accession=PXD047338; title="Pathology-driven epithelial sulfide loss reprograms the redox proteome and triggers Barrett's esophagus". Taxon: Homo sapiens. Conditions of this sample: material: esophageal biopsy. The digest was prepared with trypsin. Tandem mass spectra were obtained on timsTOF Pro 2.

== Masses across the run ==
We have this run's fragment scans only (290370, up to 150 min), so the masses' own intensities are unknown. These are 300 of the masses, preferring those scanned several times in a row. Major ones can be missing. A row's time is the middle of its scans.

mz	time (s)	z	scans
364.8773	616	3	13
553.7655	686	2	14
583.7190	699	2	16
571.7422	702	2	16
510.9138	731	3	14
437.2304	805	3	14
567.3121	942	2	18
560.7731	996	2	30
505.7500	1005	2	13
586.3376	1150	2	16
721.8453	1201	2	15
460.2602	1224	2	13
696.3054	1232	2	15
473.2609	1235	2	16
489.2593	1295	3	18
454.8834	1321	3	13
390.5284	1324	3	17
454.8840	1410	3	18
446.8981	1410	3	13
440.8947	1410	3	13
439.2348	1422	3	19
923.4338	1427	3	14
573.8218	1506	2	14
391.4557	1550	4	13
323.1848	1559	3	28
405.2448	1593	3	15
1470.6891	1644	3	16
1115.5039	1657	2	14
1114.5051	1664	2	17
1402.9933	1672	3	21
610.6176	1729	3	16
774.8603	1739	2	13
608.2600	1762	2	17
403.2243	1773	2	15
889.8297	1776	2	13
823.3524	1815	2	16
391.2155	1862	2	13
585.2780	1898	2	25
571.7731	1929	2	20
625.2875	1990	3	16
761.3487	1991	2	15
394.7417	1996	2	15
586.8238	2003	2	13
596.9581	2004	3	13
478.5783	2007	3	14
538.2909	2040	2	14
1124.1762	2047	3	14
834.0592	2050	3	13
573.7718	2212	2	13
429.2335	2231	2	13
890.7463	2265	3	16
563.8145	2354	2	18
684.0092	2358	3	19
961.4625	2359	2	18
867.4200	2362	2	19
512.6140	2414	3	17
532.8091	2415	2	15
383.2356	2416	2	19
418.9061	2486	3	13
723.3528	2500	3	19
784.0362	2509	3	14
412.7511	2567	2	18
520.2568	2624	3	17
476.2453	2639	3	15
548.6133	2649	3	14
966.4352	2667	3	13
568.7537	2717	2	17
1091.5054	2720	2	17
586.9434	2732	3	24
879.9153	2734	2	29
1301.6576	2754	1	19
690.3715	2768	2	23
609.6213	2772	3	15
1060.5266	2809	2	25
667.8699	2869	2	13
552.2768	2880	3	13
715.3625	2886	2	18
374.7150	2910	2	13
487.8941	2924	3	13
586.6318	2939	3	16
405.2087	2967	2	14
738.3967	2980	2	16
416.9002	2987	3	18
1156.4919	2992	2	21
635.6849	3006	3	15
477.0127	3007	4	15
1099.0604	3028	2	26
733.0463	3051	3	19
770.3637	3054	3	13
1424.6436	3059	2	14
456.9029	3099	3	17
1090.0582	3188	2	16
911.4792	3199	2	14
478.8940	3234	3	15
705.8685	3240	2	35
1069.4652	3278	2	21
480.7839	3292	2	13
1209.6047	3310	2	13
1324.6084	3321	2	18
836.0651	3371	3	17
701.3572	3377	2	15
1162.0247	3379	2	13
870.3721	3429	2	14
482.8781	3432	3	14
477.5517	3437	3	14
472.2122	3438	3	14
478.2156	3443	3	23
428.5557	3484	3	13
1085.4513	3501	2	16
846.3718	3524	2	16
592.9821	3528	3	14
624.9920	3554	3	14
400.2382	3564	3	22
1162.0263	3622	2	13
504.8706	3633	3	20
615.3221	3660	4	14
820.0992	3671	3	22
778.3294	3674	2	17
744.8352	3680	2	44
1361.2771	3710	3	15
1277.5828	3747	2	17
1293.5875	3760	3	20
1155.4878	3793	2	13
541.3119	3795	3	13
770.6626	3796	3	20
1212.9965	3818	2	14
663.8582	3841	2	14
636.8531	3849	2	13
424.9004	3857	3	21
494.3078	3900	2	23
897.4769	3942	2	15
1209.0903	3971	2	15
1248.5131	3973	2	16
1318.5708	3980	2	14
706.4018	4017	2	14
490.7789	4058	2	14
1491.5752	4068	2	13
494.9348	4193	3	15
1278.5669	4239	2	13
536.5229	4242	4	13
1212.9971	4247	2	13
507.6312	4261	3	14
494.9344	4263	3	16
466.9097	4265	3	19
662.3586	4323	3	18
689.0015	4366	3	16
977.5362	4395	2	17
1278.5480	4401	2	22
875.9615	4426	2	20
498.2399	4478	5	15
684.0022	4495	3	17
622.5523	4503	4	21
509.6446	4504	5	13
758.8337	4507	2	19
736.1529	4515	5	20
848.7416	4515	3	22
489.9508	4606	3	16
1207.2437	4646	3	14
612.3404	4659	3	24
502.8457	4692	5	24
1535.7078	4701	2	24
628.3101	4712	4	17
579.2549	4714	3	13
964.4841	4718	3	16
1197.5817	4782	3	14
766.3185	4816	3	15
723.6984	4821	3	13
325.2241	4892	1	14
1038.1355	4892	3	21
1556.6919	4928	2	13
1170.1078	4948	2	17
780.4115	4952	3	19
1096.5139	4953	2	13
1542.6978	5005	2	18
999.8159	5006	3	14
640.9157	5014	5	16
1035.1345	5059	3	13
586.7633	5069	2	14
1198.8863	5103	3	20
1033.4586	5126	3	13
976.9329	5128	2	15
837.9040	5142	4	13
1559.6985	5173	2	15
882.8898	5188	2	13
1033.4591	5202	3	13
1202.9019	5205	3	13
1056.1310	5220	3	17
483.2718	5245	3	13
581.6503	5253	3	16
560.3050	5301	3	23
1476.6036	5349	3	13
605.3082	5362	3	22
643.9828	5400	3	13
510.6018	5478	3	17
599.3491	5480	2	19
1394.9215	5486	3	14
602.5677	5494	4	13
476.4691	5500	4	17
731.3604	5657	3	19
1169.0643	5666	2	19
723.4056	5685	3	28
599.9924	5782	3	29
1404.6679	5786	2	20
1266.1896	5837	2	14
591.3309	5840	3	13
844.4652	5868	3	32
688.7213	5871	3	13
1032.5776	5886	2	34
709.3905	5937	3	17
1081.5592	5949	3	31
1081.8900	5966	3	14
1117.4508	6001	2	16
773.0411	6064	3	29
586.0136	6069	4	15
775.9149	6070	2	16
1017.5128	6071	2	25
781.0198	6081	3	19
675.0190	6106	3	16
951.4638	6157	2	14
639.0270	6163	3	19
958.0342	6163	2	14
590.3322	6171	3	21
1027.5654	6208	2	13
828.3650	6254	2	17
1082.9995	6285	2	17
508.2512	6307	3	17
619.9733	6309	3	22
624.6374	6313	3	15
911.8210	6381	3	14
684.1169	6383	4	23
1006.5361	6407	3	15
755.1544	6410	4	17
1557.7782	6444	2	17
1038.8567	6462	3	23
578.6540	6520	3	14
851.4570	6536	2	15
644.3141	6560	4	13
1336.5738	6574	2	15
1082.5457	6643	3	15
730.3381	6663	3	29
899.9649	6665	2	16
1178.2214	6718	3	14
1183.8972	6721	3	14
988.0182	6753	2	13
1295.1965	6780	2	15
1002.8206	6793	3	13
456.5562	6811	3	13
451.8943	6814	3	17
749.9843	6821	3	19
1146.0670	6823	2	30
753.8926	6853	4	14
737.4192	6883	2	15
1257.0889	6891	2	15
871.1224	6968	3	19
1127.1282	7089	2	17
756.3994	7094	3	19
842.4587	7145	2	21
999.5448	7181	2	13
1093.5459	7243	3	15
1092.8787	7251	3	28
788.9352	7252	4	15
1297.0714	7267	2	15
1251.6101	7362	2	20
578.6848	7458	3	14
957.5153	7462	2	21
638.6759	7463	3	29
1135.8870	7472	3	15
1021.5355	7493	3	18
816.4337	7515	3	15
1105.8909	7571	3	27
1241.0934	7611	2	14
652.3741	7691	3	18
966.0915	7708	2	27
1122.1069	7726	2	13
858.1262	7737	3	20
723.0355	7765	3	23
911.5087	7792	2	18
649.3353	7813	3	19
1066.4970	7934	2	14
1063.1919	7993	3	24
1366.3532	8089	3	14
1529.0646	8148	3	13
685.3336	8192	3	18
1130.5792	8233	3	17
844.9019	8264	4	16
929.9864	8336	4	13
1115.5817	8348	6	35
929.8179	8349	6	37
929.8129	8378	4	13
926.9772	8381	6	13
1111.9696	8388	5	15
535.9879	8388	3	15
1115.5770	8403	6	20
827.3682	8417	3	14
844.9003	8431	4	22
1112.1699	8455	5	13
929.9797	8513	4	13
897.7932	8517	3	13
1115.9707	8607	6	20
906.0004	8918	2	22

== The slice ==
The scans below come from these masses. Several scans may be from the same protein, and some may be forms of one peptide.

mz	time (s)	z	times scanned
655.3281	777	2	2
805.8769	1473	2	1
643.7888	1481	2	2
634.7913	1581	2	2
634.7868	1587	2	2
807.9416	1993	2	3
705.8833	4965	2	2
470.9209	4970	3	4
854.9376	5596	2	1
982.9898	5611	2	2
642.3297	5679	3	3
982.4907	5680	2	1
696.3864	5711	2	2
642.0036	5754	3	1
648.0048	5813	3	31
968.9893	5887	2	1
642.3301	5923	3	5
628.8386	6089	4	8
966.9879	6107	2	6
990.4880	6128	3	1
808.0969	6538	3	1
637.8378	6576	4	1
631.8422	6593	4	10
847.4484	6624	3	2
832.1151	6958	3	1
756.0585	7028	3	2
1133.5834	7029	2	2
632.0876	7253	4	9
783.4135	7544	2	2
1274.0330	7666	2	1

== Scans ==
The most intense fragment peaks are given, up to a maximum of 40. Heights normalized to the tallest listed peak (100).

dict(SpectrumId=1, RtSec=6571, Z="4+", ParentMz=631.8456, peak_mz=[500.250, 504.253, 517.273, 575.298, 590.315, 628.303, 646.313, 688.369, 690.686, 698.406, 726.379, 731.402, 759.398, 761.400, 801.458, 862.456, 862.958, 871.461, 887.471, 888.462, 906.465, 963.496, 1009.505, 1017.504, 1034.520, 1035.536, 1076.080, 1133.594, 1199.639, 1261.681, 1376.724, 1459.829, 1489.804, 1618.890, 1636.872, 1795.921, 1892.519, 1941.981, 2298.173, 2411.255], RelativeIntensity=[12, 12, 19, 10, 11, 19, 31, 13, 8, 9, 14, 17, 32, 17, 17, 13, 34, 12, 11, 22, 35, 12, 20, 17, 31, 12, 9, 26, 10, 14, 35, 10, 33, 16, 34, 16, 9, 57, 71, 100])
Matches:
1. LLNNKFASFIDKVQFLEQQNK (confidence 0.99)
Protein: Keratin, type II cytoskeletal 4 (KRT4, P19013) (or a close relative), a common contaminant
Peak annotations:
500.25  y_4-NH3
504.25  NNKF internal
517.27  y_4
575.30  y_14(3+)
628.30  y_5-H2O
646.31  y_5
759.40  y_6
801.46  b_7
862.46  y_14(2+)
871.46  b_8-NH3
888.46  y_7-H2O
906.47  y_7
1017.50  y_8-NH3
1034.52  y_8
1035.54  y_17(2+)
1133.59  y_9
1261.68  y_10
1376.72  y_11
1489.80  y_12
1618.89  b_14
1636.87  y_13
1941.98  y_16
2298.17  y_19
2411.26  y_20

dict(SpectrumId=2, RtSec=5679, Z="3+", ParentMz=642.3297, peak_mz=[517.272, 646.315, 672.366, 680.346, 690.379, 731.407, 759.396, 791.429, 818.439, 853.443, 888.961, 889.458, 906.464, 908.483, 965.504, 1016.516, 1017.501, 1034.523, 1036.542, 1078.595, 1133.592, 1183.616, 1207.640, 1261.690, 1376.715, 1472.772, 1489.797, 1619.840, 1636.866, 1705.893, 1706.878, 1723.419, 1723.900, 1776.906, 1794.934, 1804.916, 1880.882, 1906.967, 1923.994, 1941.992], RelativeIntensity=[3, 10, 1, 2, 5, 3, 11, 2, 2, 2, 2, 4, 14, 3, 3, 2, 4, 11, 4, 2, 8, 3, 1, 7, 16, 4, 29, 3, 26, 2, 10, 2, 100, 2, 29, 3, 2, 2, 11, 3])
Matches: no peptide assigned

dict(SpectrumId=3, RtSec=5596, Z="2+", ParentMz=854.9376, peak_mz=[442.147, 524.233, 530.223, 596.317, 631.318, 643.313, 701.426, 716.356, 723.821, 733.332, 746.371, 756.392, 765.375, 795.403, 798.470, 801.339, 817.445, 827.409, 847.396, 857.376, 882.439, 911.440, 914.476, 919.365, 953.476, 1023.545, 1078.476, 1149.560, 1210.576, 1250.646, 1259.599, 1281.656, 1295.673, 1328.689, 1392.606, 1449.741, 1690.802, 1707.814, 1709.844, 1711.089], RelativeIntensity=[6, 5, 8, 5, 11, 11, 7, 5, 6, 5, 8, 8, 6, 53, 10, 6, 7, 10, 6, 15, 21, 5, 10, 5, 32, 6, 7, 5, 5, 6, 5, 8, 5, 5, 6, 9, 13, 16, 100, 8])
Matches:
1. WLDDLLASPPPSGGGAR (confidence 0.90)
Protein: 182 kDa tankyrase-1-binding protein (TNKS1BP1, Q9C0C2)
Peak annotations:
530.22  b_4
643.31  b_5
756.39  b_6
795.40  y_9
882.44  y_10
953.48  y_11

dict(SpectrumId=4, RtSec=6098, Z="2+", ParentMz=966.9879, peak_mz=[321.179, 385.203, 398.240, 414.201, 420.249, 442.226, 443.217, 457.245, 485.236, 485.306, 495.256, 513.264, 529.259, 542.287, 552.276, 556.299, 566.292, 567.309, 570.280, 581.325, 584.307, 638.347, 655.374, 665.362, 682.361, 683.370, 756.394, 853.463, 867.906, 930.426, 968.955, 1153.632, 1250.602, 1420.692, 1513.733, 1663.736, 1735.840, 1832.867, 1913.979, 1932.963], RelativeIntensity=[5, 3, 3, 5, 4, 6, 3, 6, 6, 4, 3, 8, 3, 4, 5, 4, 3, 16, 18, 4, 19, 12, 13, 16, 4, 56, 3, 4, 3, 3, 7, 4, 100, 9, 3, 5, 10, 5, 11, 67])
Matches:
1. VVADGAGLPGEDWVFVSSK (confidence 0.99)
Protein: GDP-L-fucose synthase (GFUS, Q13630)
Peak annotations:
321.18  y_3
385.20  b_4
420.25  y_4
442.23  b_5
495.26  b_6-H2O
513.26  b_6
542.29  a_7
552.28  b_7-H2O
567.31  y_5
570.28  b_7
655.37  a_8
665.36  b_8-H2O
682.36  y_12(2+)
683.37  b_8
867.91  y_17(2+)
1250.60  y_11
1420.69  y_13
1513.73  b_15
1932.96  precursor

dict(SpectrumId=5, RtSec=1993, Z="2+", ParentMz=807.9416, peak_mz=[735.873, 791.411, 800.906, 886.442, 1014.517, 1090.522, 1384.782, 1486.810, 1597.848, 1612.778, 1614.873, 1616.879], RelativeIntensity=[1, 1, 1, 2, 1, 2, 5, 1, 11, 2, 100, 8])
Matches:
1. TEEREQIKLLNNK (confidence 0.90)
Protein: Keratin, type II cytoskeletal 4 (KRT4, P19013) (or a close relative), a common contaminant
Peak annotations:
886.44  b_7
1014.52  b_8
1384.78  y_11
1614.87  precursor

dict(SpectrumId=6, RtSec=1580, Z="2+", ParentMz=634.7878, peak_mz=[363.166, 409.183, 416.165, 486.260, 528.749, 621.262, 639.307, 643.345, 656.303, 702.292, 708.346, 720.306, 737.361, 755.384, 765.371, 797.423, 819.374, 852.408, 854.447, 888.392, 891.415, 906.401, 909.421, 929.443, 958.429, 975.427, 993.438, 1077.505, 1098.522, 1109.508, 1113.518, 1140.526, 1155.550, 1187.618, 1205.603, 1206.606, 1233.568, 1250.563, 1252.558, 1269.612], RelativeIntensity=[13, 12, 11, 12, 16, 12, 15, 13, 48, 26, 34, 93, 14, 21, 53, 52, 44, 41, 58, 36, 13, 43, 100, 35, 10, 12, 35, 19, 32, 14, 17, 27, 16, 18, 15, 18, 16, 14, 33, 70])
Matches:
1. GAFSSVS(-h2o)M(ox)SGGAGR (confidence 0.20)
2. GAFSSVSM(ox)S(-h2o)GGAGR (confidence 0.20)
3. something unlisted (confidence 0.60)
The site of the modification is ambiguous.
Protein: Keratin, type II cytoskeletal 4 (KRT4, P19013) (or a close relative), a common contaminant, if the peptide is right
Peak annotations under the best match:
363.17  b_4
702.29  y_8-H2O
720.31  y_8
819.37  y_9
888.39  y_10-H2O
906.40  y_10
929.44  y_11-CH4SO
975.43  y_11-H2O
993.44  y_11

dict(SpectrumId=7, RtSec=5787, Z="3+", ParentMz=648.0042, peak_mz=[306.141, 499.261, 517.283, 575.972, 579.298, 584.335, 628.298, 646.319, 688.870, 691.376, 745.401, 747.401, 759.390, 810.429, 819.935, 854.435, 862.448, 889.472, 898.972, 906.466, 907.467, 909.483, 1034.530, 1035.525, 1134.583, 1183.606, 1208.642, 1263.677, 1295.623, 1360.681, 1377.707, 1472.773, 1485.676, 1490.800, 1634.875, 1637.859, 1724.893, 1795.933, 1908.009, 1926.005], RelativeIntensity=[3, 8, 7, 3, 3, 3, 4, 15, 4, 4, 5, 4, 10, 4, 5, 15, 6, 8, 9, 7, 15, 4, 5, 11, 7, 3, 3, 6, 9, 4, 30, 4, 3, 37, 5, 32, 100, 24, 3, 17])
Relative to scan 1, the neutral mass is about 582.36 Da lighter. Shared peaks include that scan's y_4, y_5, y_6, y_7, y_8 and y_14(2+).
Matches:
1. FASFIDKVQFLEQQNK (confidence 0.99)
Protein: Keratin, type II cytoskeletal 4 (KRT4, P19013) (or a close relative), a common contaminant
Peak annotations:
306.14  b_3
499.26  y_4-H2O
517.28  y_4
628.30  y_5-H2O
646.32  y_5
688.87  y_11(2+)
745.40  y_12(2+)
759.39  y_6
810.43  y_13-NH3(2+)
862.45  y_14(2+)
889.47  y_15-NH3(2+)
906.47  y_7
1034.53  y_8
1183.61  b_10
1472.77  y_12-NH3
1795.93  b_15

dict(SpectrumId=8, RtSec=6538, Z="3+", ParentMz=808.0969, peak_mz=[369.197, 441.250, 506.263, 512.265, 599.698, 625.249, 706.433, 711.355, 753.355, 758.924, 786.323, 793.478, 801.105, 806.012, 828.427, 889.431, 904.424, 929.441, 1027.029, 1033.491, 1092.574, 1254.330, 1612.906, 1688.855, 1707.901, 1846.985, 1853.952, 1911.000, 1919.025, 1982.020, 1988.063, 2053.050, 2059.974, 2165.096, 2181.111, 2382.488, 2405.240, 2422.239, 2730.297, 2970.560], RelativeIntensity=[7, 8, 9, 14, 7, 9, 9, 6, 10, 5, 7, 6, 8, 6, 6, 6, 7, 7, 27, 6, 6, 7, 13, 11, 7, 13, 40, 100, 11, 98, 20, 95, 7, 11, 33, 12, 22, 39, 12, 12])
Matches:
1. GALQAAGFQLNEQLYQM(ox)IVRR (confidence 0.90)
Protein: Calpain small subunit 2 (CAPNS2, Q96L46)
Peak annotations:
1027.03  y_17(2+)
1846.99  y_15-CH4SO
1853.95  y_14
1911.00  y_15
1982.02  y_16
2053.05  y_17
2181.11  y_18
2422.24  precursor

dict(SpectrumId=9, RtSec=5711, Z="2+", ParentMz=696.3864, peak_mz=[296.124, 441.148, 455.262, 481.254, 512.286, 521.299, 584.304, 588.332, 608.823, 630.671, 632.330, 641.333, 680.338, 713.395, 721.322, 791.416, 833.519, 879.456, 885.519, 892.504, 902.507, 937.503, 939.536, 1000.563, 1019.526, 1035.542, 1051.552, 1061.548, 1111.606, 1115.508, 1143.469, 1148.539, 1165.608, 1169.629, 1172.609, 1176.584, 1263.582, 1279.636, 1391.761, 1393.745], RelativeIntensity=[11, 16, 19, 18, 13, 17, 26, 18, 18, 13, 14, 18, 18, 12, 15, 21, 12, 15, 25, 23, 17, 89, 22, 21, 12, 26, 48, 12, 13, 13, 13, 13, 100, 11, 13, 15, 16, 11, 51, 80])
Matches: none found

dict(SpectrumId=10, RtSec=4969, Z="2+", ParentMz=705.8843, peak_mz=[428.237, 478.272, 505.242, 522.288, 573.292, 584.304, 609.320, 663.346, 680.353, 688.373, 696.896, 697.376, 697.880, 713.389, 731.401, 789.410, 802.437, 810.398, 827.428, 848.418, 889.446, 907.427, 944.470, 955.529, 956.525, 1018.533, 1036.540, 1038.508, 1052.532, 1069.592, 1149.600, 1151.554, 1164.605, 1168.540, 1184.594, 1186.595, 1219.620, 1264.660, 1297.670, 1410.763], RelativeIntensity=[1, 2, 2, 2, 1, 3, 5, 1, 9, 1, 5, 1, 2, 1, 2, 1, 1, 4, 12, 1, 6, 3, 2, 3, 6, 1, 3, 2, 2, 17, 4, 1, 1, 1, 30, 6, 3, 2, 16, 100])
Matches:
1. LLN(deam)NKFASFIDK (confidence 0.60)
2. LLNN(deam)KFASFIDK (confidence 0.35)
The site of the modification is ambiguous.
Protein: Keratin, type II cytoskeletal 4 (KRT4, P19013) (or a close relative), a common contaminant
Peak annotations under the best match:
478.27  y_8(2+)
522.29  y_4
609.32  y_5
663.35  y_6-NH3
680.35  y_6
697.38  precursor-NH3(2+)
697.88  precursor-NH3(2+)+i
713.39  b_6-H2O
731.40  b_6
802.44  b_7
810.40  y_7-NH3
827.43  y_7
955.53  y_8
1018.53  b_9-H2O
1036.54  b_9
1052.53  y_9-NH3
1184.59  y_10
1264.66  b_11
1297.67  y_11
1410.76  precursor

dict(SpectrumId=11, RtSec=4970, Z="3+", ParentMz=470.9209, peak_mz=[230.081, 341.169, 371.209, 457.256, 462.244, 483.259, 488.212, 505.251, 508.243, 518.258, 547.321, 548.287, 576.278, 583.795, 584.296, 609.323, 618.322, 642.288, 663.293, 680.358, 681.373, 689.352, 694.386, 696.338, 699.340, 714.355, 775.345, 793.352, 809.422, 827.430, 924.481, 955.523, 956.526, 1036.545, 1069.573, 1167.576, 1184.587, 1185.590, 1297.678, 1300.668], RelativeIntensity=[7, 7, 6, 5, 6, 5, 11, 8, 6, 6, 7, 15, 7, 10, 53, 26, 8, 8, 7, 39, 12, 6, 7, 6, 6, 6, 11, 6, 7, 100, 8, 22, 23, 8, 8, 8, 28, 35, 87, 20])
Matches:
1. LLN(deam)NKFASFIDK (confidence 0.70)
2. LLNN(deam)KFASFIDK (confidence 0.25)
The site of the modification is ambiguous.
Protein: Keratin, type II cytoskeletal 4 (KRT4, P19013) (or a close relative), a common contaminant
Peak annotations under the best match:
583.80  y_10-H2O(2+)
609.32  y_5
680.36  y_6
809.42  y_7-H2O
827.43  y_7
955.52  y_8
956.53  y_8+i
1036.55  b_9
1069.57  y_9
1167.58  y_10-NH3
1184.59  y_10
1185.59  y_10+i
1297.68  y_11

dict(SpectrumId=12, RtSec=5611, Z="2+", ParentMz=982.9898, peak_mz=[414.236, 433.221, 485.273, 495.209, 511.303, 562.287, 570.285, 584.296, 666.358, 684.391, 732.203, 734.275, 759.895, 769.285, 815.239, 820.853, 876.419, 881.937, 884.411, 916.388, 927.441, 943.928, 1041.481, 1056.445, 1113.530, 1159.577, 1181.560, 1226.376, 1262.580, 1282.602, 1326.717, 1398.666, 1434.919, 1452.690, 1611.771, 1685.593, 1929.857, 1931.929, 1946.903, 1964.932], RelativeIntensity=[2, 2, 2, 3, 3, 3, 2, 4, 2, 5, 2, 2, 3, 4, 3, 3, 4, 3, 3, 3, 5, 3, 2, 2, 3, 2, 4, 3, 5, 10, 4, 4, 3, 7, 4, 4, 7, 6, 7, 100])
Matches: unknown

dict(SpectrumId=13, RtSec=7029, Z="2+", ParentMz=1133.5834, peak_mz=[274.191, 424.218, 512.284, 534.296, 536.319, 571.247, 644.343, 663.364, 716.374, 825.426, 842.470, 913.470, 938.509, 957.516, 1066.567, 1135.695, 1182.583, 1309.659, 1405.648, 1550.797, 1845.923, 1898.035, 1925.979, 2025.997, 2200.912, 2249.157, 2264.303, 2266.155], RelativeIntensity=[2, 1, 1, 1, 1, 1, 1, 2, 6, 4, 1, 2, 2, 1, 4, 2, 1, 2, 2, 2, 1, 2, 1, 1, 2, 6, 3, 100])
Matches:
1. GALQAAGFQLNEQLYQM(ox)IVR (confidence 0.90)
Protein: Calpain small subunit 2 (CAPNS2, Q96L46)
Peak annotations:
274.19  y_2
424.22  b_5-NH3
512.28  b_6
716.37  b_8
825.43  y_6
913.47  y_15(2+)
938.51  y_7
957.52  b_10
1066.57  y_8
1182.58  b_12-H2O
1309.66  y_10
1550.80  y_12
2266.16  precursor

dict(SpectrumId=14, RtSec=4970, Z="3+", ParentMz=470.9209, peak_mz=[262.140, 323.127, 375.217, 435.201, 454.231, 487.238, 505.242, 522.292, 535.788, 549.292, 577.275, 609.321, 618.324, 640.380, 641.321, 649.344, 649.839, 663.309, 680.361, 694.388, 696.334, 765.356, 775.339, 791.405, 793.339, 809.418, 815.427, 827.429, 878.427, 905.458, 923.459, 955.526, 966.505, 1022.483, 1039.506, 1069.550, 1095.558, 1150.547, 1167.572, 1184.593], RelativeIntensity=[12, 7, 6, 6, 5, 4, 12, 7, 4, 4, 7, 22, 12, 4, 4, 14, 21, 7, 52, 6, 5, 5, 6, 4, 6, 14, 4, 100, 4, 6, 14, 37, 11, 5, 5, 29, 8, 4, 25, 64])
Matches:
1. LLNN(deam)KFASFIDK (confidence 0.65)
2. LLN(deam)NKFASFIDK (confidence 0.30)
The site of the modification is ambiguous.
Protein: Keratin, type II cytoskeletal 4 (KRT4, P19013) (or a close relative), a common contaminant
Peak annotations under the best match:
262.14  y_2
505.24  NN(deam)KF internal
522.29  y_4
609.32  y_5
649.34  y_11(2+)
680.36  y_6
809.42  y_7-H2O
827.43  y_7
955.53  y_8
1167.57  y_10-NH3
1184.59  y_10

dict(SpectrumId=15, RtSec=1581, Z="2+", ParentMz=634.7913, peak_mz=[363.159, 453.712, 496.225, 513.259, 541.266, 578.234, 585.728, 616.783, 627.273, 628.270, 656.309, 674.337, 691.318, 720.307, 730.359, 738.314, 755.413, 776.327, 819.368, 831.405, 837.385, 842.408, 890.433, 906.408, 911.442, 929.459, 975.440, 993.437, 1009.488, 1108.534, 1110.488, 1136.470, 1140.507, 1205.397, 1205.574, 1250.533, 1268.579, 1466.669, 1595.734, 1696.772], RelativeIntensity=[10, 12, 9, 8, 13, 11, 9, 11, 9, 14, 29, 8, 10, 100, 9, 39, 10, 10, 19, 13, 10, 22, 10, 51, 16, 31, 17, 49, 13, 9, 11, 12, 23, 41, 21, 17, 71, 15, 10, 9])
Matches:
1. GAFSSVS(-h2o)M(ox)SGGAGR (confidence 0.15)
2. GAFSSVSM(ox)S(-h2o)GGAGR (confidence 0.15)
3. GAFSS(-h2o)VSM(ox)SGGAGR (confidence 0.10)
4. something unlisted (confidence 0.60)
The site of the modification is ambiguous.
Protein: Keratin, type II cytoskeletal 4 (KRT4, P19013) (or a close relative), a common contaminant, if the peptide is right
Peak annotations under the best match:
453.71  y_10(2+)
656.31  y_8-CH4SO
720.31  y_8
819.37  y_9
842.41  y_10-CH4SO
906.41  y_10
993.44  y_11
1140.51  y_12

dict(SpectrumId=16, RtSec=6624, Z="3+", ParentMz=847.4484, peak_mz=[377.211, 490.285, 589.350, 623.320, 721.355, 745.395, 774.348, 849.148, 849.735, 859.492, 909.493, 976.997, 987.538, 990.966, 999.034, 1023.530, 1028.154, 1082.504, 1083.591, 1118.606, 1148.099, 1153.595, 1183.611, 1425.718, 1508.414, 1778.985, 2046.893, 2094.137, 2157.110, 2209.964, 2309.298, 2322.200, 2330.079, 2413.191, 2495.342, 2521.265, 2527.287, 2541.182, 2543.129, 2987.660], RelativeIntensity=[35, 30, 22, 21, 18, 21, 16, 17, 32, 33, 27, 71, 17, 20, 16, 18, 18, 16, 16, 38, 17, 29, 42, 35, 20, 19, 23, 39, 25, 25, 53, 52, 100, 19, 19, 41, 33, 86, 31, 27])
Matches:
1. FASFIDKVQFLEQQNK(fo)VLETK (confidence 0.40)
2. something unlisted (confidence 0.60)
Protein: Keratin, type II cytoskeletal 4 (KRT4, P19013) (or a close relative), a common contaminant, if the peptide is right
Peak annotations:
490.29  y_4
589.35  y_5
859.49  y_7
987.54  y_8
1183.61  b_10
1425.72  b_12
2322.20  y_19

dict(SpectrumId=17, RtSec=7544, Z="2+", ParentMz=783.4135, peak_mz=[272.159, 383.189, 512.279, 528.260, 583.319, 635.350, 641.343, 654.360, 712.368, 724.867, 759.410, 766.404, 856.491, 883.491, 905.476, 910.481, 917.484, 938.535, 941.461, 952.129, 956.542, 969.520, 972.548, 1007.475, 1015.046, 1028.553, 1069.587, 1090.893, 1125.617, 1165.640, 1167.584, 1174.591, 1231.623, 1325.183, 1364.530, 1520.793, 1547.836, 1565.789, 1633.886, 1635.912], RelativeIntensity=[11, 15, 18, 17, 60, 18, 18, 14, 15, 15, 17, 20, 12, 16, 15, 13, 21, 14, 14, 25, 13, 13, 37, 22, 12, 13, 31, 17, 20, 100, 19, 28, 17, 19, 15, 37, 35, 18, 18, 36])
Matches:
1. GITEPPFGIFVFNK (confidence 0.60)
2. something unlisted (confidence 0.40)
Protein: Desmoglein-2 (DSG2, Q14126), if the peptide is right
Peak annotations:
272.16  b_3
383.19  b_4-H2O
583.32  y_10(2+)
654.36  y_5
1165.64  y_10

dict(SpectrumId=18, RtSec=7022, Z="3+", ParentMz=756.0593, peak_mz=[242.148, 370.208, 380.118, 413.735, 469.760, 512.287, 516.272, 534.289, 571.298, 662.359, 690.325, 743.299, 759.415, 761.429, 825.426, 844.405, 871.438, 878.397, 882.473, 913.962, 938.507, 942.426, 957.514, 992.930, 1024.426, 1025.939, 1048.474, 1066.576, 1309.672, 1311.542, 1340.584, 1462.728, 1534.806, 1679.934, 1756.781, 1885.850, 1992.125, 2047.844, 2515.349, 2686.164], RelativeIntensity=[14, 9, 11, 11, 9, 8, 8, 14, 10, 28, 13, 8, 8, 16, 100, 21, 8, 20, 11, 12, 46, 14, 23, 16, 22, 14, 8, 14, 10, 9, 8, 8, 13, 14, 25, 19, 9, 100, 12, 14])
Same neutral mass as scan 13, at another charge and at about the same time. Shared peaks include that scan's b_6, b_10, y_6, y_7, y_8 and y_10.
Matches:
1. GALQAAGFQLNEQLYQM(ox)IVR (confidence 0.90)
Protein: Calpain small subunit 2 (CAPNS2, Q96L46)
Peak annotations:
242.15  b_3
370.21  b_4
469.76  y_7(2+)
512.29  b_6
662.36  y_5
761.43  y_6-CH4SO
825.43  y_6
938.51  y_7
957.51  b_10
1066.58  y_8
1309.67  y_10

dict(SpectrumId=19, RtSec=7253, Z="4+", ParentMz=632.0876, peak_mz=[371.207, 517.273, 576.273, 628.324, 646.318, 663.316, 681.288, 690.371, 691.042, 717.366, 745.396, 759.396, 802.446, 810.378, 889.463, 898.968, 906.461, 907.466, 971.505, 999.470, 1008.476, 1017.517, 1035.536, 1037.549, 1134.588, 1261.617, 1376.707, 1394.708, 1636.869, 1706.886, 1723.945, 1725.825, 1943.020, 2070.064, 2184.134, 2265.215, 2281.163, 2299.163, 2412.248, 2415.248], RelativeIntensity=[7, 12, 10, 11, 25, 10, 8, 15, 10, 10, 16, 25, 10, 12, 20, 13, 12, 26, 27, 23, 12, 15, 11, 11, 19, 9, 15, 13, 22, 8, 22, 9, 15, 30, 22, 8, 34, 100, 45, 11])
Against scan 1, the neutral mass is about 0.97 Da heavier. Shared peaks include scan 1's y_4, y_5, y_6, y_7, y_11, y_13 and y_17(2+). Shifted by that mass: that scan's y_19 to 2299.16, y_20 to 2412.25.
Matches:
1. LLN(deam)NKFASFIDKVQFLEQQNK (confidence 0.55)
2. LLNN(deam)KFASFIDKVQFLEQQNK (confidence 0.45)
The site of the modification is ambiguous.
Protein: Keratin, type II cytoskeletal 4 (KRT4, P19013) (or a close relative), a common contaminant
Peak annotations under the best match:
517.27  y_4
646.32  y_5
745.40  y_12(2+)
759.40  y_6
802.45  b_7
889.46  b_8
906.46  y_7
971.51  y_16(2+)
1017.52  y_8-NH3
1035.54  y_17(2+)
1376.71  y_11
1636.87  y_13
1706.89  y_14-NH3
2070.06  y_17
2184.13  y_18
2265.22  b_19
2281.16  y_19-H2O
2299.16  y_19
2412.25  y_20

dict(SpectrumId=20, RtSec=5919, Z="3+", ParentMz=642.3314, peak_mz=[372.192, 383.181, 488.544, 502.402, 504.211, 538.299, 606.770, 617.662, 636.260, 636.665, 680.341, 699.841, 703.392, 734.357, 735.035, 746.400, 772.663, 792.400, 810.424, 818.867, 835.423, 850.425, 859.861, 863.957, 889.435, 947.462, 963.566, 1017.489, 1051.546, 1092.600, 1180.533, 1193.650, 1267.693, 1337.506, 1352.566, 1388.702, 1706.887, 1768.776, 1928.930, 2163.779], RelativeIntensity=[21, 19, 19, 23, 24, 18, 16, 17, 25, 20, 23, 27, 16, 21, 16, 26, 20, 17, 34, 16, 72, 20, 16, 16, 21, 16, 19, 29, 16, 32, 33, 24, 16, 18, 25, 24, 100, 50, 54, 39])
Matches:
1. FASFIDKVQFLEQQN(-nh3)K (confidence 0.25)
2. FASFIDKVQFLEQQ(-nh3)NK (confidence 0.10)
3. FASFIDKVQFLEQ(-nh3)QNK (confidence 0.05)
4. something unlisted (confidence 0.60)
The site of the modification is ambiguous.
Protein: Keratin, type II cytoskeletal 4 (KRT4, P19013) (or a close relative), a common contaminant, if the peptide is right
Peak annotations under the best match:
372.19  y_3
636.67  precursor-NH3(3+)
680.34  y_11(2+)
792.40  b_7-NH3
810.42  y_13(2+)
889.44  y_7
1017.49  y_8
1706.89  y_14

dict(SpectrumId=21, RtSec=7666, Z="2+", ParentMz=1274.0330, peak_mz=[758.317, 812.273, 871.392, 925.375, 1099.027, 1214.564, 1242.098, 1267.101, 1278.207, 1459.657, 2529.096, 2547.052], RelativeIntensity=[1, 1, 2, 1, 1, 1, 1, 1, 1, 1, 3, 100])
Matches:
1. S(ph)PSQDFSFIEDTEILDSAM(ox)YR (confidence 0.30)
2. SPSQDFS(ph)FIEDTEILDSAM(ox)YR (confidence 0.10)
3. SPS(ph)QDFSFIEDTEILDSAM(ox)YR (confidence 0.05)
4. something unlisted (confidence 0.55)
The site of the modification is ambiguous.
Protein: 182 kDa tankyrase-1-binding protein (TNKS1BP1, Q9C0C2), if the peptide is right
Peak annotations under the best match:
758.32  y_6
871.39  y_7
1214.56  y_10
2547.05  precursor

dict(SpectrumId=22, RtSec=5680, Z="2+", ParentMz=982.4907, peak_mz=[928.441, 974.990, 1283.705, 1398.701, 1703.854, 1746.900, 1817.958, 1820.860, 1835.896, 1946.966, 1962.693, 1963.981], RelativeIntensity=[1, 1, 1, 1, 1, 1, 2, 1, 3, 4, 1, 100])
Matches:
1. FASFIDKVQFLEQQNK with a sodium ion in place of a proton (+21.982 Da); the site is not settled (confidence 0.40)
2. something unlisted (confidence 0.60)
Protein: Keratin, type II cytoskeletal 4 (KRT4, P19013) (or a close relative), a common contaminant, if the peptide is right
Peak annotations:
928.44  y_7
1398.70  y_11
1703.85  b_14
1963.98  precursor

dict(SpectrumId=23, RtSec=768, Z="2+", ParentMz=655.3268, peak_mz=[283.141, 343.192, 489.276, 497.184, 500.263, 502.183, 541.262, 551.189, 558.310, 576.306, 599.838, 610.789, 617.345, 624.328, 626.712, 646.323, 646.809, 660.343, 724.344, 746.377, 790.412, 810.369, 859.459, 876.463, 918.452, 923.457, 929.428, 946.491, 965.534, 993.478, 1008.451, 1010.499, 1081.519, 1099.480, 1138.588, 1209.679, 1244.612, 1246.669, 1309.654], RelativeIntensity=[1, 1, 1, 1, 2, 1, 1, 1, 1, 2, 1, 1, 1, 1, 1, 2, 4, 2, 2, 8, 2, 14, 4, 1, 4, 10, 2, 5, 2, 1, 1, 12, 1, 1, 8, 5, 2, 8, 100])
Matches:
1. GNKSISM(ox)SVAGSR (confidence 0.99)
Protein: Keratin, type II cytoskeletal 4 (KRT4, P19013) (or a close relative), a common contaminant
Peak annotations:
283.14  b_3-NH3
489.28  y_5
576.31  y_6
646.32  precursor-H2O(2+)
646.81  precursor-NH3(2+)
746.38  y_8-CH4SO
810.37  y_8
859.46  y_9-CH4SO
923.46  y_9
946.49  y_10-CH4SO
993.48  y_10-NH3
1010.50  y_10
1138.59  y_11
1309.65  precursor

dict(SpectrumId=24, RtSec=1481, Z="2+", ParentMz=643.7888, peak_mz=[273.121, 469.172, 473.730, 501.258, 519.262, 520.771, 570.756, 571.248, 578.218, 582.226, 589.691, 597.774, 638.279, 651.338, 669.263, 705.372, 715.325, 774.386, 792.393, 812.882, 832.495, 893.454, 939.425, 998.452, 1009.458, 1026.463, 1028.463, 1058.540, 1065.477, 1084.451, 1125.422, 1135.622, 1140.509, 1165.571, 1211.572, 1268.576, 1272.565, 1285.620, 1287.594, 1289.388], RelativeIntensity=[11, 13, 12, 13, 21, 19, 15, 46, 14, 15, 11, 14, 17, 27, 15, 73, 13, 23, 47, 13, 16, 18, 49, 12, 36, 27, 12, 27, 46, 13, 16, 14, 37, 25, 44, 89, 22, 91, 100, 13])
Matches:
1. RGAFSSVSM(ox)SGGAG (confidence 0.85)
2. something unlisted (confidence 0.15)
Protein: Keratin, type II cytoskeletal 4 (KRT4, P19013) (or a close relative), a common contaminant
Peak annotations:
501.26  b_5-H2O
519.26  b_5
570.76  b_12(2+)
582.23  y_7
597.77  b_13-NH3(2+)
705.37  b_7
774.39  b_8-H2O
792.39  b_8
939.43  b_9
1009.46  b_10-NH3
1026.46  b_10
1065.48  b_11-H2O
1140.51  b_12

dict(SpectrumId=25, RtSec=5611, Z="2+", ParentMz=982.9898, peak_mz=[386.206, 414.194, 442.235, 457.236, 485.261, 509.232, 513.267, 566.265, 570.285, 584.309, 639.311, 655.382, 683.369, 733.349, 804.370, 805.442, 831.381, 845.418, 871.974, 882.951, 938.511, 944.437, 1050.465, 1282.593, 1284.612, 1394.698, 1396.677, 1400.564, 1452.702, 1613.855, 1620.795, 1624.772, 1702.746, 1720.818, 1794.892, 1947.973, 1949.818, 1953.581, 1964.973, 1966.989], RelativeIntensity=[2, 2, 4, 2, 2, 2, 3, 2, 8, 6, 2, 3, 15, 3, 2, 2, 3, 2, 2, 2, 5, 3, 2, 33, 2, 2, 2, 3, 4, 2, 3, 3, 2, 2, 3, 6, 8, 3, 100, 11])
Matches: no peptide assigned

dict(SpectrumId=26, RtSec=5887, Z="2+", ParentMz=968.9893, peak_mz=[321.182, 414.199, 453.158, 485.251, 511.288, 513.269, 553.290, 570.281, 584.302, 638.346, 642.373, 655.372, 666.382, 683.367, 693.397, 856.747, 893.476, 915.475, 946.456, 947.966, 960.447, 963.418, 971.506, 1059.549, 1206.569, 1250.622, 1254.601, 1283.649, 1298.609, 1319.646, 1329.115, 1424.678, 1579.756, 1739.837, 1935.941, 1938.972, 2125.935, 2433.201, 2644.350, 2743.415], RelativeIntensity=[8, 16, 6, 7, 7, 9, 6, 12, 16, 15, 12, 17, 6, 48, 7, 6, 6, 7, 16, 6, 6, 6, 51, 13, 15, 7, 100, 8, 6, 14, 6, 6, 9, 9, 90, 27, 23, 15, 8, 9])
Matches:
1. VVADGAGLPGEDW(kyn)VFVSSK (confidence 0.35)
2. something unlisted (confidence 0.65)
Protein: GDP-L-fucose synthase (GFUS, Q13630), if the peptide is right
Peak annotations:
321.18  y_3
513.27  b_6
570.28  b_7
666.38  y_6
683.37  b_8
1254.60  y_11
1424.68  y_13

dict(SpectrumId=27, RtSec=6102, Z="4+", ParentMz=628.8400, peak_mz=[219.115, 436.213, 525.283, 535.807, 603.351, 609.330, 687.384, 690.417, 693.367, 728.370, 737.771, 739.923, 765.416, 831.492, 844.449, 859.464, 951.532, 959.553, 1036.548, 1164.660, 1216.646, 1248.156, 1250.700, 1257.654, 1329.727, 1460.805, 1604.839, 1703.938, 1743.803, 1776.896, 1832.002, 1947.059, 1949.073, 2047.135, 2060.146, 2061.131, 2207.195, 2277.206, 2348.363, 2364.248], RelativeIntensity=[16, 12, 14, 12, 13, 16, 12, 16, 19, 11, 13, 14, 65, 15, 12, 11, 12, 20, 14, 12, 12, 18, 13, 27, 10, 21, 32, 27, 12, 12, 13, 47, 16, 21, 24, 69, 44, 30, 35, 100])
Against scan 7, the neutral mass is about 570.34 Da heavier. Moved by the same mass: that scan's y_5 to 1216.65 (y_10 here), y_6 to 1329.73 (y_11 here), y_8 to 1604.84 (y_13 here).
Matches:
1. FASFIDKVQFLEQQNKVLETK (confidence 0.99)
Protein: Keratin, type II cytoskeletal 4 (KRT4, P19013) (or a close relative), a common contaminant
Peak annotations:
219.12  b_2
687.38  y_17(3+)
765.42  y_19(3+)
831.49  y_7
959.55  y_8
1036.55  b_9
1216.65  y_10
1329.73  y_11
1604.84  y_13
1703.94  y_14
1832.00  y_15
1947.06  y_16
2060.15  y_17
2207.20  y_18
2277.21  y_19-NH3

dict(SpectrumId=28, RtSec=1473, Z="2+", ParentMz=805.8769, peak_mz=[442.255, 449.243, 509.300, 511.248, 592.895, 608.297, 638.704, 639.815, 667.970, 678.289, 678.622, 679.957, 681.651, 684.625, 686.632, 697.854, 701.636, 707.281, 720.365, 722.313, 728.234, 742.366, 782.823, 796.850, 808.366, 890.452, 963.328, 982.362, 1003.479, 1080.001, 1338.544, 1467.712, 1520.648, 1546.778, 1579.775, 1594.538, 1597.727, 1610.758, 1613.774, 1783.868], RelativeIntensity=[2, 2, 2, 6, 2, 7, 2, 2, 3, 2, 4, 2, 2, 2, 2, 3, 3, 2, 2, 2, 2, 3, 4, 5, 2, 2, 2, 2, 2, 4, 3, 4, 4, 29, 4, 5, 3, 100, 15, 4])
Matches:
1. KM(ox)NM(ox)LAGPQPYGGSK (confidence 0.60)
2. something unlisted (confidence 0.40)
Protein: 182 kDa tankyrase-1-binding protein (TNKS1BP1, Q9C0C2), if the peptide is right
Peak annotations:
511.25  y_5
608.30  y_6
890.45  y_9
1003.48  b_9
1610.76  precursor

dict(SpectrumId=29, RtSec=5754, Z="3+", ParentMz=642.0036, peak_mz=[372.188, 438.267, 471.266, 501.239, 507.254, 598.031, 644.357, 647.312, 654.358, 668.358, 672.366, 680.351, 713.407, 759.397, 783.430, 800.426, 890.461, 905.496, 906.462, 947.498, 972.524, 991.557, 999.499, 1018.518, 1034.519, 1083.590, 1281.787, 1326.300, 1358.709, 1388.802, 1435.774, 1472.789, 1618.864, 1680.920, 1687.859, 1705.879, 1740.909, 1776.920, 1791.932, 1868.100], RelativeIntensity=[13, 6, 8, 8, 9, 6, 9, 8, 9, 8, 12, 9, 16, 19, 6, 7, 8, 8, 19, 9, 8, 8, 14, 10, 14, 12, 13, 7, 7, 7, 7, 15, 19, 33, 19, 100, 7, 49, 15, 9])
Matches:
1. FASFID(-h2o)KVQFLEQQNK (confidence 0.30)
2. FAS(-h2o)FIDKVQFLEQQNK (confidence 0.10)
3. something unlisted (confidence 0.60)
The site of the modification is ambiguous.
Protein: Keratin, type II cytoskeletal 4 (KRT4, P19013) (or a close relative), a common contaminant, if the peptide is right
Peak annotations under the best match:
372.19  y_3-NH3
438.27  ID(-h2o)KV internal
759.40  y_6
890.46  b_8
906.46  y_7
1018.52  b_9
1034.52  y_8
1358.71  y_11
1618.86  y_13
1687.86  y_14-H2O
1705.88  y_14
1776.92  y_15

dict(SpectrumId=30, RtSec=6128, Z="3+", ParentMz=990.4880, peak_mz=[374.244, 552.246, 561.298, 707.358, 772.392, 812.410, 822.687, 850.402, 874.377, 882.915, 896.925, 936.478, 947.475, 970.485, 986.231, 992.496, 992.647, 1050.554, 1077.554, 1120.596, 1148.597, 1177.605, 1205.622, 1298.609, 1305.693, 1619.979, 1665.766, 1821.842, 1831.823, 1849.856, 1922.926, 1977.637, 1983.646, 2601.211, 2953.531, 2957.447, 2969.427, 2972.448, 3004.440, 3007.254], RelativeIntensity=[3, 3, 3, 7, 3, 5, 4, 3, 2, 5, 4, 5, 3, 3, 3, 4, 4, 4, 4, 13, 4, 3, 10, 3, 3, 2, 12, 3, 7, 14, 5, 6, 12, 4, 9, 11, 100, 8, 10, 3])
Matches:
1. FRQQFTQLAGPDM(ox)EVGATDLM(ox)NILNK (confidence 0.90)
Protein: Calpain small subunit 2 (CAPNS2, Q96L46)
Peak annotations:
374.24  y_3
707.36  b_5
882.92  b_15(2+)
896.93  y_16(2+)
936.48  b_7
1077.55  y_9
1120.60  b_9
1148.60  y_10
1177.61  b_10
1205.62  y_11
1298.61  b_23(2+)
1665.77  b_14
1821.84  b_16
1831.82  y_17-H2O
1849.86  y_17
2969.43  precursor

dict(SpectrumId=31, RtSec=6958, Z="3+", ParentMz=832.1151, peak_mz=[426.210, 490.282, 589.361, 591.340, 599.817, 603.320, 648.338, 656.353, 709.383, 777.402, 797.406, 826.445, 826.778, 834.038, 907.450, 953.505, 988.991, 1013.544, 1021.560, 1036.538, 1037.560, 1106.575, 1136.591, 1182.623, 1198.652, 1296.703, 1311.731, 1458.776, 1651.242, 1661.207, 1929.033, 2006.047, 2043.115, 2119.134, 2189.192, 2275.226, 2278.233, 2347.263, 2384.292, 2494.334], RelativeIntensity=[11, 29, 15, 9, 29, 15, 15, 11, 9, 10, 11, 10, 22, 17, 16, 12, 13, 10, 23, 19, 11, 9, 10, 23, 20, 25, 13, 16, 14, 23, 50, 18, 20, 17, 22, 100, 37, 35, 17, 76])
Matches:
1. FASFIDKVQFLE(-h2o)QQNKVLETK (confidence 0.25)
2. something unlisted (confidence 0.75)
Protein: Keratin, type II cytoskeletal 4 (KRT4, P19013) (or a close relative), a common contaminant, if the peptide is right
Peak annotations:
490.28  y_4
589.36  y_5
599.82  y_10(2+)
826.45  precursor-NH3(3+)
826.78  precursor-NH3(3+)+i
953.51  b_16(2+)
1021.56  y_17(2+)
1036.54  b_9
1198.65  y_10
1296.70  b_11
1311.73  y_11
1458.78  y_12
1929.03  y_16
2189.19  y_18
2347.26  y_20
2494.33  precursor

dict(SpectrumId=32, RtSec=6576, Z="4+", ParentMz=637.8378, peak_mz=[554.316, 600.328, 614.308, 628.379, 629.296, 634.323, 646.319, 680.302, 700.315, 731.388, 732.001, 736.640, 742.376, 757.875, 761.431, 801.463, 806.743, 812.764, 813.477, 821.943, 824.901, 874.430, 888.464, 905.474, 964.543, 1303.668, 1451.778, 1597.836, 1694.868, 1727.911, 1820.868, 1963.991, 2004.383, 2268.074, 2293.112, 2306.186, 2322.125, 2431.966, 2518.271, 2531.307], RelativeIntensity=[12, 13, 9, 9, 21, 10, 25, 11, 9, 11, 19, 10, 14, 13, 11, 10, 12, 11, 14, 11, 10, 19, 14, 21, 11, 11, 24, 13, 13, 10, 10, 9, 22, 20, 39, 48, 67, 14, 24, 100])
Matches:
1. LLNNKFASFIDKVQFLEQQNK with an aluminium ion in place of three protons (+23.958 Da); the site is not settled (confidence 0.40)
2. something unlisted (confidence 0.60)
Protein: Keratin, type II cytoskeletal 4 (KRT4, P19013) (or a close relative), a common contaminant, if the peptide is right
Peak annotations:
629.30  y_5-NH3
646.32  y_5
742.38  y_6-NH3
801.46  b_7
821.94  b_14(2+)
874.43  y_14(2+)
888.46  y_7-H2O
2322.13  y_19

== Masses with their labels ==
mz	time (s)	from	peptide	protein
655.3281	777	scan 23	GNKSISM(ox)SVAGSR	KRT4 (or a close relative), a contaminant
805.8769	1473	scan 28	KM(ox)NM(ox)LAGPQPYGGSK (uncertain)	TNKS1BP1, if the peptide is right
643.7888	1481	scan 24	RGAFSSVSM(ox)SGGAG	KRT4 (or a close relative), a contaminant
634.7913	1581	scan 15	GAFSSVS(-h2o)M(ox)SGGAGR (only a guess)	KRT4 (or a close relative), a contaminant, if the peptide is right
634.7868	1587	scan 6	GAFSSVS(-h2o)M(ox)SGGAGR (only a guess)	KRT4 (or a close relative), a contaminant, if the peptide is right
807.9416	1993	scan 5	TEEREQIKLLNNK	KRT4 (or a close relative), a contaminant
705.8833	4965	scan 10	LLN(deam)NKFASFIDK (site uncertain)	KRT4 (or a close relative), a contaminant
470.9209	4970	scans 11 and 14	LLN(deam)NKFASFIDK (site uncertain)	KRT4 (or a close relative), a contaminant
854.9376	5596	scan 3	WLDDLLASPPPSGGGAR	TNKS1BP1
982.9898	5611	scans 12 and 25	unknown	-
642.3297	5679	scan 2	unknown	-
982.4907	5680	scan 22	FASFIDKVQFLEQQNK with a sodium ion in place of a proton (+21.982 Da) (unlocalised) (only a guess)	KRT4 (or a close relative), a contaminant, if the peptide is right
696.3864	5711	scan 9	unknown	-
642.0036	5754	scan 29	FASFID(-h2o)KVQFLEQQNK (only a guess)	KRT4 (or a close relative), a contaminant, if the peptide is right
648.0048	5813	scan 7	FASFIDKVQFLEQQNK	KRT4 (or a close relative), a contaminant
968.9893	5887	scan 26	VVADGAGLPGEDW(kyn)VFVSSK (only a guess)	GFUS, if the peptide is right
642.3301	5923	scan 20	FASFIDKVQFLEQQN(-nh3)K (only a guess)	KRT4 (or a close relative), a contaminant, if the peptide is right
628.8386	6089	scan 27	FASFIDKVQFLEQQNKVLETK	KRT4 (or a close relative), a contaminant
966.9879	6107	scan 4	VVADGAGLPGEDWVFVSSK	GFUS
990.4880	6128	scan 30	FRQQFTQLAGPDM(ox)EVGATDLM(ox)NILNK	CAPNS2
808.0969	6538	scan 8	GALQAAGFQLNEQLYQM(ox)IVRR	CAPNS2
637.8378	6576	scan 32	LLNNKFASFIDKVQFLEQQNK with an aluminium ion in place of three protons (+23.958 Da) (unlocalised) (only a guess)	KRT4 (or a close relative), a contaminant, if the peptide is right
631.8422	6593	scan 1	LLNNKFASFIDKVQFLEQQNK	KRT4 (or a close relative), a contaminant
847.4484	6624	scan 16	FASFIDKVQFLEQQNK(fo)VLETK (only a guess)	KRT4 (or a close relative), a contaminant, if the peptide is right
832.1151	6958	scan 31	FASFIDKVQFLE(-h2o)QQNKVLETK (only a guess)	KRT4 (or a close relative), a contaminant, if the peptide is right
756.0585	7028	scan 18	GALQAAGFQLNEQLYQM(ox)IVR	CAPNS2
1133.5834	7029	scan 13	GALQAAGFQLNEQLYQM(ox)IVR	CAPNS2
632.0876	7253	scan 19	LLN(deam)NKFASFIDKVQFLEQQNK (site uncertain)	KRT4 (or a close relative), a contaminant
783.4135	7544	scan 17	GITEPPFGIFVFNK (uncertain)	DSG2, if the peptide is right
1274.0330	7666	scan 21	S(ph)PSQDFSFIEDTEILDSAM(ox)YR (only a guess)	TNKS1BP1, if the peptide is right

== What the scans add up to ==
- Scans 1, 5, 7, 10, 11, 14, 19, 23, 24 and 27: 7 peptides of Keratin, type II cytoskeletal 4 (KRT4, P19013), a common contaminant. These scans cover residues 27-40, 57-69 and 135-168 of its 520 residues. Scans 6, 15, 16, 20, 22, 29, 31 and 32 may belong here too.
- Scans 8, 13, 18 and 30: 3 peptides of Calpain small subunit 2 (CAPNS2, Q96L46). These scans cover residues 81-106 and 176-196 of its 248 residues.